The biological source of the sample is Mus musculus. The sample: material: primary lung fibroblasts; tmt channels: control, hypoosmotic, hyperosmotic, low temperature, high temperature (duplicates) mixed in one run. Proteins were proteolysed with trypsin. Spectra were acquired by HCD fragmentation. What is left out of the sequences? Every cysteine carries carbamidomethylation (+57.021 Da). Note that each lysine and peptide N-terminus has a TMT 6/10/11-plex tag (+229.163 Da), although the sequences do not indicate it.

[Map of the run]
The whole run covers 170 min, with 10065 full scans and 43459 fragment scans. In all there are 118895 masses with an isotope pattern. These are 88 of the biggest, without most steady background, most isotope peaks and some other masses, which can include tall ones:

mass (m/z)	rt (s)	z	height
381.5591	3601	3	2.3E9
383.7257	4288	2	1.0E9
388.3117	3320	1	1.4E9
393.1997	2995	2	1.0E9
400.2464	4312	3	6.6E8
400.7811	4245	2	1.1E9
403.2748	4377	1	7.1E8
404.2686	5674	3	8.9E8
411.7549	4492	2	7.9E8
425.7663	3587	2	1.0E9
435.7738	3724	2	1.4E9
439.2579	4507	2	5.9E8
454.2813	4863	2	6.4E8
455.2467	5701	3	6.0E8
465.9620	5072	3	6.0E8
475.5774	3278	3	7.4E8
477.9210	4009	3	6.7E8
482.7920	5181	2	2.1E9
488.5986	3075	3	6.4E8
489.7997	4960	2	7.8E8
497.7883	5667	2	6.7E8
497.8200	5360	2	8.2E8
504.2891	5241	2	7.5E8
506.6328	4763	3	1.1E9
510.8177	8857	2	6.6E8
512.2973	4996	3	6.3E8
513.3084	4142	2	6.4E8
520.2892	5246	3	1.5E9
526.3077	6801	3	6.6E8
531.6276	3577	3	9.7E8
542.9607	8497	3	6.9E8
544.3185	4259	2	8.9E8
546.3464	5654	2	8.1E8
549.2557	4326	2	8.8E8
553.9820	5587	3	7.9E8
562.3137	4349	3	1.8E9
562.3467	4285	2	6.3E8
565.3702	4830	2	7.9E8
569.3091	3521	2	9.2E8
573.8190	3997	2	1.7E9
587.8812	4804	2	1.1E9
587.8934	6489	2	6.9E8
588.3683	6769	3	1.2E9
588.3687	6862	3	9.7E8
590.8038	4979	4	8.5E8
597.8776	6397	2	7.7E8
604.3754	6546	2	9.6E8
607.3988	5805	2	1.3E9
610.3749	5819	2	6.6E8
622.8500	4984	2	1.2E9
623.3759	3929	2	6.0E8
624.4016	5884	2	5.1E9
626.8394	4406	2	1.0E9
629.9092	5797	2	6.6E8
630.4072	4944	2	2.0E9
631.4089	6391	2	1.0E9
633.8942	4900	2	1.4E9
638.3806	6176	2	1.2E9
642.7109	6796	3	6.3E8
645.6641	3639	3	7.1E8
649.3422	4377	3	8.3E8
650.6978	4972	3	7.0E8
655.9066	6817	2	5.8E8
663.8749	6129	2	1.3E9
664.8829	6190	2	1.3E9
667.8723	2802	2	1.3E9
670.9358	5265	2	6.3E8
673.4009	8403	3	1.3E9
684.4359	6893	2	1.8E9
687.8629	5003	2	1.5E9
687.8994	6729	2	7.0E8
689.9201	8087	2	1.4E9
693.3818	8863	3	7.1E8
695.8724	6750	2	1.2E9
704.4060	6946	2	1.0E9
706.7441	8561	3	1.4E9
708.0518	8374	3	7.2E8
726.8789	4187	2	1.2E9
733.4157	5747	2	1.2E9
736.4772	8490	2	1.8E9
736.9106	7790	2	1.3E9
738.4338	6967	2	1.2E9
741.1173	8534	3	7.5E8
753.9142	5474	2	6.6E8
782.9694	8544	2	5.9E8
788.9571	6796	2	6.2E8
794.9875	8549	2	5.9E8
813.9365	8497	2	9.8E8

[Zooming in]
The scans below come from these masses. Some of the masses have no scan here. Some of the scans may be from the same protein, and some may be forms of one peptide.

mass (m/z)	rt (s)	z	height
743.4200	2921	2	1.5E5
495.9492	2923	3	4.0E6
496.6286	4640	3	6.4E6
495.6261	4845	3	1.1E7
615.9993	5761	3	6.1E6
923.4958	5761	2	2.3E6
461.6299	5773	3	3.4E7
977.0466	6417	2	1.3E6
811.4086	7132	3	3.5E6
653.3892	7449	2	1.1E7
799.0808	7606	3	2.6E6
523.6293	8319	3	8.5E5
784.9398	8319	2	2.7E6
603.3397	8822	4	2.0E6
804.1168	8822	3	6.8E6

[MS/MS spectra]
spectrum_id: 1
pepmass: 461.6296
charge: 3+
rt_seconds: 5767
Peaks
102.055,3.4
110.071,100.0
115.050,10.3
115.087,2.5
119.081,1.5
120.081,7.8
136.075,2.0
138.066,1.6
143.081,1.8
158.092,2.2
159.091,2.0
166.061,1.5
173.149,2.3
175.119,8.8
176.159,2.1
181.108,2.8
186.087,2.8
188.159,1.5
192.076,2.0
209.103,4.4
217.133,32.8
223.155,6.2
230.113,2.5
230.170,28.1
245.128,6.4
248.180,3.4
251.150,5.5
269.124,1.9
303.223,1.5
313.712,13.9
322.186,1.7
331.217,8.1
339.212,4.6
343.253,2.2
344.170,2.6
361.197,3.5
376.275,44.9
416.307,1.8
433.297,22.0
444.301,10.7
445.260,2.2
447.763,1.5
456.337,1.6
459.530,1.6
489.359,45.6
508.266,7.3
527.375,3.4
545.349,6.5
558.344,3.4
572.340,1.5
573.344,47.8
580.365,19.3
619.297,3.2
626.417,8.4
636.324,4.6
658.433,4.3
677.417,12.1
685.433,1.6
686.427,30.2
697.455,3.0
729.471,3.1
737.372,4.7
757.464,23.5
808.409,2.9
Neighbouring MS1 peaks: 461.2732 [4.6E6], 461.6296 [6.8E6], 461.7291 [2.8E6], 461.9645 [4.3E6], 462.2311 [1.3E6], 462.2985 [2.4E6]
Matched peaks:
| m/z | ion |
|---|---|
| 376.275 | y1 +K |
| 489.359 | y2 +L |
| 626.417 | y3 +H |
| 313.712 | y3^2 |
| 697.455 | y4 +A |
| 331.217 | b1 +T |
| 444.301 | b2 +L |
| 573.344 | b3 +E |
| 686.427 | b4 +L |
| 757.464 | b5 +A |
| 447.763 | b6^2 +H |
| 303.223 | a1 |
| 416.307 | a2 |
| 545.349 | a3 |
| 658.433 | a4 |
| 729.471 | a5 |
| 181.108 | int(AH-28) |
| 209.103 | int(AH) |
| 223.155 | int(HL-28) |
| 251.150 | int(HL) |
| 322.186 | int(LAH) |
| 102.055 | immonium E |
| 110.071 | immonium H |
| 230.170 | cleaved tag |
Proposed peptide: TLELAHLK, 99%

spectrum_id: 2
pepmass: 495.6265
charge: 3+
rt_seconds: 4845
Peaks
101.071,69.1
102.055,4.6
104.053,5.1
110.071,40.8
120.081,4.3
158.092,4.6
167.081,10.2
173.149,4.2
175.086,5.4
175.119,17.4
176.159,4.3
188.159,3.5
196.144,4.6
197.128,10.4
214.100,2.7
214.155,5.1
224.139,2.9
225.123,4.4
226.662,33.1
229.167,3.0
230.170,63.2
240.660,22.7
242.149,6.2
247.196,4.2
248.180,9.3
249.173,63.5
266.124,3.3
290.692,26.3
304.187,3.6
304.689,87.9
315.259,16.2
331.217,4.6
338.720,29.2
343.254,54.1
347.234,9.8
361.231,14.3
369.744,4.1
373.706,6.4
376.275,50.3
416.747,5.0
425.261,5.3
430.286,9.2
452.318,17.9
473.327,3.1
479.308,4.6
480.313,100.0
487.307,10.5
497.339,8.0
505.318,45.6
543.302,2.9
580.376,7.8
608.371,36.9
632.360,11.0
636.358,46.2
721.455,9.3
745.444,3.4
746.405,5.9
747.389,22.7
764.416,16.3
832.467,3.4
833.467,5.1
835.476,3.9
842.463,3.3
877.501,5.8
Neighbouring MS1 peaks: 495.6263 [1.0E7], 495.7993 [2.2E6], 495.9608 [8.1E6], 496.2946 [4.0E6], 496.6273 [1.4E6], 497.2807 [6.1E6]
Matched peaks:
| m/z | ion |
|---|---|
| 376.275 | y1 +K |
| 505.318 | y2 +E |
| 636.358 | y3 +M |
| 764.416 | y4 +Q |
| 877.501 | y5 +L |
| 343.254 | b1 +L |
| 480.313 | b2 +H |
| 240.660 | b2^2 |
| 608.371 | b3 +Q |
| 304.689 | b3^2 |
| 721.455 | b4 +L |
| 361.231 | b4^2 |
| 425.261 | b5^2 +Q |
| 487.307 | y2-18 |
| 746.405 | y4-18 |
| 747.389 | y4-17 |
| 373.706 | y4-18^2 |
| 416.747 | b5-17^2 |
| 315.259 | a1 |
| 452.318 | a2 |
| 580.376 | a3 |
| 214.155 | int(QL-28) |
| 242.149 | int(QL) |
| 266.124 | int(HQ) |
| 101.071 | immonium Q |
| 102.055 | immonium E |
| 104.053 | immonium M |
| 110.071 | immonium H |
| 230.170 | cleaved tag |
Proposed peptide: LHQLQMEK, 99%

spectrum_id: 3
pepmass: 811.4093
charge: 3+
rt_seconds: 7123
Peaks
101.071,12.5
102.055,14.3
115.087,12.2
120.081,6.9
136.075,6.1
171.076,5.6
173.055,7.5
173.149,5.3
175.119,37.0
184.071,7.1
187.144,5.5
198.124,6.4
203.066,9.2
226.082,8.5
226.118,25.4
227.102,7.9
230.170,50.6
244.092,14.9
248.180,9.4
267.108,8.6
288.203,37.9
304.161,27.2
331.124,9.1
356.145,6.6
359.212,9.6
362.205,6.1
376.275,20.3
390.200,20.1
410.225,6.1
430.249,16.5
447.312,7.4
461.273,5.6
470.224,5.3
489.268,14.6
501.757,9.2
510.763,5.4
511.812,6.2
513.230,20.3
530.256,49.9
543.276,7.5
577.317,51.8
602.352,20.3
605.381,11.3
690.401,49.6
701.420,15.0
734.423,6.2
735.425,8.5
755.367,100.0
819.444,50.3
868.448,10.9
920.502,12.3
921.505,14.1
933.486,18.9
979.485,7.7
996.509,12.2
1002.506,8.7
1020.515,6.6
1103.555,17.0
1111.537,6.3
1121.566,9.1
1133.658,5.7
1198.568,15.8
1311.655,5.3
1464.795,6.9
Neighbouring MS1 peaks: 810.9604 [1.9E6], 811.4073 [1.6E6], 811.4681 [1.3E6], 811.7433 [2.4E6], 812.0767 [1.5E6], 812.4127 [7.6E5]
Matched peaks:
| m/z | ion |
|---|---|
| 175.119 | y1 +R |
| 304.161 | y2 +E |
| 530.256 | y4 +PE |
| 755.367 | y6 +PQ |
| 868.448 | y7 +L |
| 996.509 | y8 +Q |
| 1111.537 | y9 +D |
| 1198.568 | y10 +S |
| 1311.655 | y11 +L |
| 359.212 | b1 +E |
| 430.249 | b2 +A |
| 577.317 | b3 +F |
| 690.401 | b4 +L |
| 819.444 | b5 +E |
| 933.486 | b6 +N |
| 1020.515 | b7 +S |
| 1121.566 | b8 +T |
| 513.230 | y4-17 |
| 979.485 | y8-17 |
| 1002.506 | b7-18 |
| 1103.555 | b8-18 |
| 198.124 | int(PQ-28) |
| 203.066 | int(SD) |
| 226.082 | int(EN-18) |
| 226.118 | int(PQ) |
| 227.102 | int(PE) |
| 244.092 | int(EN) |
| 331.124 | int(ENS) |
| 356.145 | int(PEE) |
| 390.200 | int(FLE) |
| 101.071 | immonium Q |
| 102.055 | immonium E |
| 120.081 | immonium F |
| 230.170 | cleaved tag |
Proposed peptide: EAFLENSTLSDQLPQPEER, 99%

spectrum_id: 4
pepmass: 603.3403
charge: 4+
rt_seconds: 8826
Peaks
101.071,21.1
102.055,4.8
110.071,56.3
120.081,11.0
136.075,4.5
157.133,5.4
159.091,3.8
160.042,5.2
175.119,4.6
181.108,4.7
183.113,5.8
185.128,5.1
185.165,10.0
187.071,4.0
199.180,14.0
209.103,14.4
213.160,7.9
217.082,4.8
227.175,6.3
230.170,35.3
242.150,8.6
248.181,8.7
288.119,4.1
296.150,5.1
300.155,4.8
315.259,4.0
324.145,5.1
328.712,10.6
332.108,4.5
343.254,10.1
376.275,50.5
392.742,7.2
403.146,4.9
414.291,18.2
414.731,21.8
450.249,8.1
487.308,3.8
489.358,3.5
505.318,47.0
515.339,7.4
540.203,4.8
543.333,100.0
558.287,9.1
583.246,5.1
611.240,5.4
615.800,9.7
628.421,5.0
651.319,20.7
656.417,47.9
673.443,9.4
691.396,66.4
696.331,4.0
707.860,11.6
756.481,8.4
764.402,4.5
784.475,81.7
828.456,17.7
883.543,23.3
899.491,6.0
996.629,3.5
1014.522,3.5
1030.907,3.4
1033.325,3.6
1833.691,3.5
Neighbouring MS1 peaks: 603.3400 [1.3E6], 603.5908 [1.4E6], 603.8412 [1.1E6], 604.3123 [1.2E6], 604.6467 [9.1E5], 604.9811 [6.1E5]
Matched peaks:
| m/z | ion |
|---|---|
| 376.275 | y1 +K |
| 505.318 | y2 +E |
| 691.396 | y3 +W |
| 828.456 | y4 +H |
| 414.731 | y4^2 |
| 899.491 | y5 +A |
| 450.249 | y5^2 |
| 1014.522 | y6 +D |
| 558.287 | y7^2 +T |
| 615.800 | y8^2 +D |
| 651.319 | y9^2 +A |
| 707.860 | y10^2 +L |
| 764.402 | y11^2 +L |
| 343.254 | b1 +L |
| 414.291 | b2 +A |
| 543.333 | b3 +E |
| 656.417 | b4 +L |
| 784.475 | b5 +Q |
| 883.543 | b6 +V |
| 996.629 | b7 +L |
| 487.308 | y2-18 |
| 315.259 | a1 |
| 515.339 | a3 |
| 628.421 | a4 |
| 756.481 | a5 |
| 157.133 | int(LA-28) |
| 181.108 | int(AH-28) |
| 185.128 | int(LA) |
| 185.165 | int(VL-28) |
| 187.071 | int(AD) |
| 199.180 | int(LL-28) |
| 209.103 | int(AH) |
| 213.160 | int(VL) |
| 217.082 | int(DT) |
| 227.175 | int(LL) |
| 242.150 | int(LQ) |
| 288.119 | int(ADT) |
| 296.150 | int(HW-28) |
| 300.155 | int(LAD) |
| 324.145 | int(HW) |
| 332.108 | int(DTD) |
| 403.146 | int(ADTD) |
| 101.071 | immonium Q |
| 102.055 | immonium E |
| 110.071 | immonium H |
| 159.091 | immonium W |
| 230.170 | cleaved tag |
Proposed peptide: LAELQVLLADTDAHWEK, 99%

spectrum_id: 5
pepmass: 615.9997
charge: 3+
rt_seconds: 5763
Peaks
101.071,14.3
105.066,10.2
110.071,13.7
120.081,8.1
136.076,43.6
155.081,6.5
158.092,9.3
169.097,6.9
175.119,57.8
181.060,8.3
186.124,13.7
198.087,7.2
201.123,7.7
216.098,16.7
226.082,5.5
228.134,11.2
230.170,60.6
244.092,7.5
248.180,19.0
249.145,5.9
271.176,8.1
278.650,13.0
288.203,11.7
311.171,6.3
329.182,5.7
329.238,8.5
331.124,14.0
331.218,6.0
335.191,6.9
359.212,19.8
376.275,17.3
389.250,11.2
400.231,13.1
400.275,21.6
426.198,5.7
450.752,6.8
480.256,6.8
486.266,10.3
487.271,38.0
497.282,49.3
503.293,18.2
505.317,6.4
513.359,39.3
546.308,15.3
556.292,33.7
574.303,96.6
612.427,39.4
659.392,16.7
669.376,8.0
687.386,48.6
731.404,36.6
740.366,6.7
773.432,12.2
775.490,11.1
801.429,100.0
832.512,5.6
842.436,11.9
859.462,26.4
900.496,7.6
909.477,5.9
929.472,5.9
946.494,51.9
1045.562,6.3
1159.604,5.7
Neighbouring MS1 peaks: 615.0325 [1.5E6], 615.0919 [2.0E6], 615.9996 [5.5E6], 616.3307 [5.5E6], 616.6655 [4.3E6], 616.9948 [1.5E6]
Matched peaks:
| m/z | ion |
|---|---|
| 175.119 | y1 +R |
| 288.203 | y2 +I |
| 389.250 | y3 +T |
| 503.293 | y4 +N |
| 731.404 | y6 +DL |
| 859.462 | y7 +Q |
| 946.494 | y8 +S |
| 1045.562 | y9 +V |
| 1159.604 | y10 +N |
| 359.212 | b1 +E |
| 487.271 | b2 +Q |
| 574.303 | b3 +S |
| 687.386 | b4 +L |
| 801.429 | b5 +N |
| 900.496 | b6 +V |
| 158.092 | y1-17 |
| 271.176 | y2-17 |
| 186.124 | y3-18^2 |
| 486.266 | y4-17 |
| 842.436 | y7-17 |
| 929.472 | y8-17 |
| 556.292 | b3-18 |
| 669.376 | b4-18 |
| 331.218 | a1 |
| 546.308 | a3 |
| 659.392 | a4 |
| 773.432 | a5 |
| 198.087 | int(QS-18) |
| 201.123 | int(SL) |
| 216.098 | int(QS) |
| 228.134 | int(LN) |
| 244.092 | int(QD) |
| 311.171 | int(QSL-18) |
| 329.182 | int(QSL) |
| 331.124 | int(SQD) |
| 101.071 | immonium Q |
| 230.170 | cleaved tag |
Proposed peptide: EQSLNVSQDLNTIR, 99%
Another precursor seems to contribute: VALVYGQM(ox)NEPPGAR, 3+, precursor 616.33. Ions: y4 400.231, b2 400.275, y5 497.282, b3 513.359, b4 612.427, y7 740.366, b5 775.490, b6 832.512

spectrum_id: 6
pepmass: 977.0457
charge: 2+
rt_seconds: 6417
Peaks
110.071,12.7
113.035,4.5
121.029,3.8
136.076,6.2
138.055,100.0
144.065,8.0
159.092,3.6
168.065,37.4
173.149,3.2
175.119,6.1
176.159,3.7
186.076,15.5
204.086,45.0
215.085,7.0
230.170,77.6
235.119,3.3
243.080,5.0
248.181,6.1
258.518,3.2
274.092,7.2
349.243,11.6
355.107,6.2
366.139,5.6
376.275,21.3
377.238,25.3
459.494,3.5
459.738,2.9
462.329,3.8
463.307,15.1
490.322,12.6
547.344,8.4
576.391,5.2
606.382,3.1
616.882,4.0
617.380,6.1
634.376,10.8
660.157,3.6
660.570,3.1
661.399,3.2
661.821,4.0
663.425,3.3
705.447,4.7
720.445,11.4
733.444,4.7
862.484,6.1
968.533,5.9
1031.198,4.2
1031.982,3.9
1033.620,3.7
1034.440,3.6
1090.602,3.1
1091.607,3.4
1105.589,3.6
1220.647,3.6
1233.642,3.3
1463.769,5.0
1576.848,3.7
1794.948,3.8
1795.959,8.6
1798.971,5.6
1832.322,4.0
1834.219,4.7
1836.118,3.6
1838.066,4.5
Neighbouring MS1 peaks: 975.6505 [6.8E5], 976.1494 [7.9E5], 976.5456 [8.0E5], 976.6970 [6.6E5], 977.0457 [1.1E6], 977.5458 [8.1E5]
Matched peaks:
| m/z | ion |
|---|---|
| 376.275 | y1 +K |
| 463.307 | y2 +S |
| 576.391 | y3 +L |
| 663.425 | y4 +S |
| 720.445 | y5 +G |
| 1463.769 | y12 |
| 1576.848 | y13 +L |
| 377.238 | b1 +F |
| 490.322 | b2 +L |
| 547.344 | b3 +G |
| 634.376 | b4 +S |
| 733.444 | b5 +V |
| 862.484 | b6 +E |
| 1233.642 | b9 +NQ(deam)Q |
| 349.243 | a1 |
| 462.329 | a2 |
| 606.382 | a4 |
| 705.447 | a5 |
| 968.533 | prec-17^2 |
| 230.170 | cleaved tag |
Proposed peptide: FLGSVENQ(deam)QGSLSK, 35%; else FLGSVEN(deam)QQGSLSK, 30%; else FLGSVENQQGSLSK via the M+1 peak, 15%; else FLGSVENQQ(deam)GSLSK, 10%

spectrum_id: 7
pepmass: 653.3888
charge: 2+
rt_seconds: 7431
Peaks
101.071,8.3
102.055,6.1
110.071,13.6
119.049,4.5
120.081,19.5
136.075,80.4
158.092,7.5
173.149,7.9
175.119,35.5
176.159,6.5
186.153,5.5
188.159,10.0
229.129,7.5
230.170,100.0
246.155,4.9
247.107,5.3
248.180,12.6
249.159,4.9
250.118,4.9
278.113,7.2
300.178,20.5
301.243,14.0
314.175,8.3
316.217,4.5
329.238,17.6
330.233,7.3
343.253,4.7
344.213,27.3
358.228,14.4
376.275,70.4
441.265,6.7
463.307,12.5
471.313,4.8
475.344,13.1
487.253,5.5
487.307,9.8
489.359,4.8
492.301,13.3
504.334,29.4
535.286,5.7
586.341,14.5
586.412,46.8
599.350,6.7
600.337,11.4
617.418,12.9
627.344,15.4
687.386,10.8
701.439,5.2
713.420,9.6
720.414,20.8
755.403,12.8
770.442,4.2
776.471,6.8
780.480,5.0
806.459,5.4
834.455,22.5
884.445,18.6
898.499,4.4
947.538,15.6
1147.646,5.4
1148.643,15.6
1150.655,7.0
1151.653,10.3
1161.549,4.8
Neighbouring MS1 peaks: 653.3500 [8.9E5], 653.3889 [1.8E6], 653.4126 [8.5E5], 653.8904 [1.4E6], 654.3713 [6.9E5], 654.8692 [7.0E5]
Matched peaks:
| m/z | ion |
|---|---|
| 175.119 | y1 +R |
| 246.155 | y2 +A |
| 358.228 | b1 +Q |
| 471.313 | b2 +L |
| 586.341 | b3 +D |
| 687.386 | b4 +T |
| 834.455 | b5 +F |
| 947.538 | b6 +L |
| 158.092 | y1-17 |
| 229.129 | y2-17 |
| 330.233 | a1 |
| 806.459 | a5 |
| 101.071 | immonium Q |
| 120.081 | immonium F |
| 230.170 | cleaved tag |
Proposed peptide: QLDTFLIAR, 99%

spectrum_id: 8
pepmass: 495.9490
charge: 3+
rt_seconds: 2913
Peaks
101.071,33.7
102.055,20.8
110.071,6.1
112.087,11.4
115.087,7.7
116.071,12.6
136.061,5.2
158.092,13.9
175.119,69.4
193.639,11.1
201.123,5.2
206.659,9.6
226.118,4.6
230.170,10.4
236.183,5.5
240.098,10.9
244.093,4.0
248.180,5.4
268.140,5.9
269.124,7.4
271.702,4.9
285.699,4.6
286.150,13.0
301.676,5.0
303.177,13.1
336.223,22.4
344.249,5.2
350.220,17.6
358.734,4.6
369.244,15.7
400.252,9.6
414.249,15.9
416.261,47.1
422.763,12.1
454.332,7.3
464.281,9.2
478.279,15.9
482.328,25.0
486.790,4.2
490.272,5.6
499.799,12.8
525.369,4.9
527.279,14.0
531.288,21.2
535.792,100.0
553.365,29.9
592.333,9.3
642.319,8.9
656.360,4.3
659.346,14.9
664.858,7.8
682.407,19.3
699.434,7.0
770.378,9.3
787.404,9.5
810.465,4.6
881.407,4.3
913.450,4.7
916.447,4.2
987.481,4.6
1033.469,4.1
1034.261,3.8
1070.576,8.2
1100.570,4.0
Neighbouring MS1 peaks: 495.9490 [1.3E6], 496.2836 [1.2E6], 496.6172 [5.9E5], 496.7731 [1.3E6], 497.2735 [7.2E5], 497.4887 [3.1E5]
Matched peaks:
| m/z | ion |
|---|---|
| 175.119 | y1 +R |
| 303.177 | y2 +Q |
| 416.261 | y3 +L |
| 531.288 | y4 +D |
| 659.346 | y5 +Q |
| 787.404 | y6 +Q |
| 916.447 | y7 +E |
| 987.481 | y8 +A |
| 1100.570 | y9 +L |
| 193.639 | b1^2 +R |
| 285.699 | b3^2 +LA |
| 699.434 | b4 +E |
| 350.220 | b4^2 |
| 414.249 | b5^2 +Q |
| 478.279 | b6^2 +Q |
| 1070.576 | b7 +D |
| 535.792 | b7^2 |
| 592.333 | b8^2 +L |
| 656.360 | b9^2 +Q |
| 158.092 | y1-17 |
| 286.150 | y2-17 |
| 642.319 | y5-17 |
| 770.378 | y6-17 |
| 482.328 | b2-17 |
| 553.365 | b3-17 |
| 682.407 | b4-17 |
| 810.465 | b5-17 |
| 527.279 | b7-17^2 |
| 490.272 | prec-17^3 |
| 244.093 | int(QD) |
| 101.071 | immonium Q |
| 102.055 | immonium E |
| 112.087 | immonium R-17 |
| 230.170 | cleaved tag |
Proposed peptide: RLAEQQDLQR, 99%

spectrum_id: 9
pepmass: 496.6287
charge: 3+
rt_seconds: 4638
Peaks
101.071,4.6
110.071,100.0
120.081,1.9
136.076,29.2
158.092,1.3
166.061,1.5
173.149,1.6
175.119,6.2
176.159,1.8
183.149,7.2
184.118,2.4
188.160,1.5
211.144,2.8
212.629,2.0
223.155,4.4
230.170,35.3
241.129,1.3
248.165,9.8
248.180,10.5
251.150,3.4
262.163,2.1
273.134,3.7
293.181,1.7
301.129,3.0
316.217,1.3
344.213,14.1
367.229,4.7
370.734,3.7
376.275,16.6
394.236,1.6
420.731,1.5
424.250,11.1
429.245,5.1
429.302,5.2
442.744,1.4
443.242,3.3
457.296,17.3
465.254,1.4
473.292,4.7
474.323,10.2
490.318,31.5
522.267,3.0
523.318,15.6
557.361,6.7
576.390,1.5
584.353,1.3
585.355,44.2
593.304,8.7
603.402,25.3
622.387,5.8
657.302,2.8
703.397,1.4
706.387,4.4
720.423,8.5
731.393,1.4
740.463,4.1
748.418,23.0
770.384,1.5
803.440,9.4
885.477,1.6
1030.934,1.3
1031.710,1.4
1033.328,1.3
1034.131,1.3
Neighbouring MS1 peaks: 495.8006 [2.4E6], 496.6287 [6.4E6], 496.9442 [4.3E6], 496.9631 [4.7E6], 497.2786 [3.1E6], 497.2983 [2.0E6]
Matched peaks:
| m/z | ion |
|---|---|
| 376.275 | y1 +K |
| 490.318 | y2 +N |
| 603.402 | y3 +L |
| 740.463 | y4 +H |
| 370.734 | y4^2 |
| 344.213 | b1 +N |
| 457.296 | b2 +L |
| 585.355 | b3 +Q |
| 748.418 | b4 +Y |
| 885.477 | b5 +H |
| 443.242 | b5^2 |
| 473.292 | y2-17 |
| 731.393 | b4-17 |
| 316.217 | a1 |
| 429.302 | a2 |
| 557.361 | a3 |
| 720.423 | a4 |
| 223.155 | int(HL-28) |
| 251.150 | int(HL) |
| 273.134 | int(YH-28) |
| 301.129 | int(YH) |
| 101.071 | immonium Q |
| 110.071 | immonium H |
| 136.076 | immonium Y |
| 230.170 | cleaved tag |
Proposed peptide: NLQYHLNK, 99%
Another precursor seems to contribute: HGVVPLATYM(ox)R, 3+, precursor 496.94. Ions: y1 175.119, b2 424.250, b3 523.318, b4 622.387, y5 657.302, y6 770.384

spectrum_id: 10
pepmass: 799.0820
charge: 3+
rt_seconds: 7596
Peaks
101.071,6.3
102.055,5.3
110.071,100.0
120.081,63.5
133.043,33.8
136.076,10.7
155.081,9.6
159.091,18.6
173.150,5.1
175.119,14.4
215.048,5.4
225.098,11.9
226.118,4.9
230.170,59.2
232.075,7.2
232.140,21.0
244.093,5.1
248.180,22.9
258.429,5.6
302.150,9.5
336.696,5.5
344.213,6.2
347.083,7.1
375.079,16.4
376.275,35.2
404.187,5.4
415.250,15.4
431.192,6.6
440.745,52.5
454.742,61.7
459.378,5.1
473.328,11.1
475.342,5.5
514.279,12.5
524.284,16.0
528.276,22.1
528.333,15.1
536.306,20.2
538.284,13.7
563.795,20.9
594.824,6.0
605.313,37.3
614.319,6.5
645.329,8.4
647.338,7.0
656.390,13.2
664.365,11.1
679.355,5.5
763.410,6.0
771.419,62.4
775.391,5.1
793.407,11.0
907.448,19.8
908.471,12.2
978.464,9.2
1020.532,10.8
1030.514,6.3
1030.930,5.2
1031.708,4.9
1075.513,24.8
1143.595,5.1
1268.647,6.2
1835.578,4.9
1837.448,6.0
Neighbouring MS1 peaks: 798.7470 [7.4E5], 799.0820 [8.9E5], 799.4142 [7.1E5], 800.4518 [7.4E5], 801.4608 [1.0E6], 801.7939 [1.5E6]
Matched peaks:
| m/z | ion |
|---|---|
| 376.275 | y1 +K |
| 536.306 | y2 +C |
| 664.365 | y3 +Q |
| 793.407 | y4 +E |
| 907.448 | y5 +N |
| 1020.532 | y6 +L |
| 1268.647 | y8 +TF |
| 344.213 | b1 +N |
| 415.250 | b2 +A |
| 528.333 | b3 +L |
| 656.390 | b4 +Q |
| 771.419 | b5 +D |
| 908.471 | b6 +H |
| 454.742 | b6^2 |
| 528.276 | b7^2 +F |
| 563.795 | b8^2 +A |
| 614.319 | b9^2 +T |
| 647.338 | y3-17 |
| 775.391 | y4-18 |
| 605.313 | b9-18^2 |
| 244.093 | int(QD) |
| 101.071 | immonium Q |
| 102.055 | immonium E |
| 110.071 | immonium H |
| 120.081 | immonium F |
| 133.043 | immonium C(cam) |
| 230.170 | cleaved tag |
Proposed peptide: NALQDHFATFLNEQCK via the M+1 peak, 99%

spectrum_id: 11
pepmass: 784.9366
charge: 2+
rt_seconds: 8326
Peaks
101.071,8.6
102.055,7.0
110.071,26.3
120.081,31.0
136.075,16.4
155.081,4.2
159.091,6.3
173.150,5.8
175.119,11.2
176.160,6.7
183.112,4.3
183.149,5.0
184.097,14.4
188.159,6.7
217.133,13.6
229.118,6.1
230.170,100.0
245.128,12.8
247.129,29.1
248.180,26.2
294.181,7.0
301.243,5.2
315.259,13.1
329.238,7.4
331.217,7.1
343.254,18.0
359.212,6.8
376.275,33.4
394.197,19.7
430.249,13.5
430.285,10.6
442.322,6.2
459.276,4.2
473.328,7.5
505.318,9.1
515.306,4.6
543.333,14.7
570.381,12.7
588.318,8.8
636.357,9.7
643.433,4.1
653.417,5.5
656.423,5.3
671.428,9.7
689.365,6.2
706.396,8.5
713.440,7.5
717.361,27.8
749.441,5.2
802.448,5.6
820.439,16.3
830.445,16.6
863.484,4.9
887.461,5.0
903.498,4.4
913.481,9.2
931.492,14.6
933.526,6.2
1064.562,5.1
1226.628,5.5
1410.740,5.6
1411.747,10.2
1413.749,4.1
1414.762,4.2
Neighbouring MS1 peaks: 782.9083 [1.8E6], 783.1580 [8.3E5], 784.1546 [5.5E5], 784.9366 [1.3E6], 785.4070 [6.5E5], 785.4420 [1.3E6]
Matched peaks:
| m/z | ion |
|---|---|
| 376.275 | y1 +K |
| 505.318 | y2 +E |
| 636.357 | y3 +M |
| 749.441 | y4 +I |
| 863.484 | y5 +N |
| 1226.628 | y8 +SFE |
| 343.254 | b1 +L |
| 430.285 | b2 +S |
| 706.396 | b4 +FE |
| 820.439 | b5 +N |
| 933.526 | b6 +I |
| 1064.562 | b7 +M |
| 315.259 | a1 |
| 102.055 | immonium E |
| 120.081 | immonium F |
| 230.170 | cleaved tag |
Proposed peptide: LSFENIMEK, 90%

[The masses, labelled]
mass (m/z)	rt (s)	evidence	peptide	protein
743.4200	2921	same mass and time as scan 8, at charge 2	RLAEQQDLQR	Syne2
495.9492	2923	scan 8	RLAEQQDLQR	Syne2
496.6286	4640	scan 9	NLQYHLNK	Syne2
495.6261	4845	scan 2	LHQLQMEK	Syne2
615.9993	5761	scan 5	EQSLNVSQDLNTIR	Syne2
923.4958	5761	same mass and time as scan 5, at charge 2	EQSLNVSQDLNTIR	Syne2
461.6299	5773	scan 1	TLELAHLK	Syne2
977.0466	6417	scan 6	FLGSVENQ(deam)QGSLSK (uncertain)	Syne2
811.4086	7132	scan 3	EAFLENSTLSDQLPQPEER	Syne2
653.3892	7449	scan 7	QLDTFLIAR	Syne2
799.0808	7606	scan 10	NALQDHFATFLNEQCK via the M+1 peak	Syne2
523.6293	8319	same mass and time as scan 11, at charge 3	LSFENIMEK	Syne2
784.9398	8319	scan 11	LSFENIMEK	Syne2
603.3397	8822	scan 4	LAELQVLLADTDAHWEK	Syne2
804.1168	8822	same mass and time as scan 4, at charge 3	LAELQVLLADTDAHWEK	Syne2

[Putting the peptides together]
- Scans 1, 2, 3, 4, 5, 6, 7, 8, 9, 10 and 11: 11 peptides of Nesprin-2 (Syne2, Q6ZWQ0). These scans cover residues 1155-1171, 1590-1597, 1820-1835, 2553-2566, 3028-3036, 3283-3290, 3623-3631, 4958-4971, 5037-5044, 5430-5448 and 6049-6058 of its 6874 residues.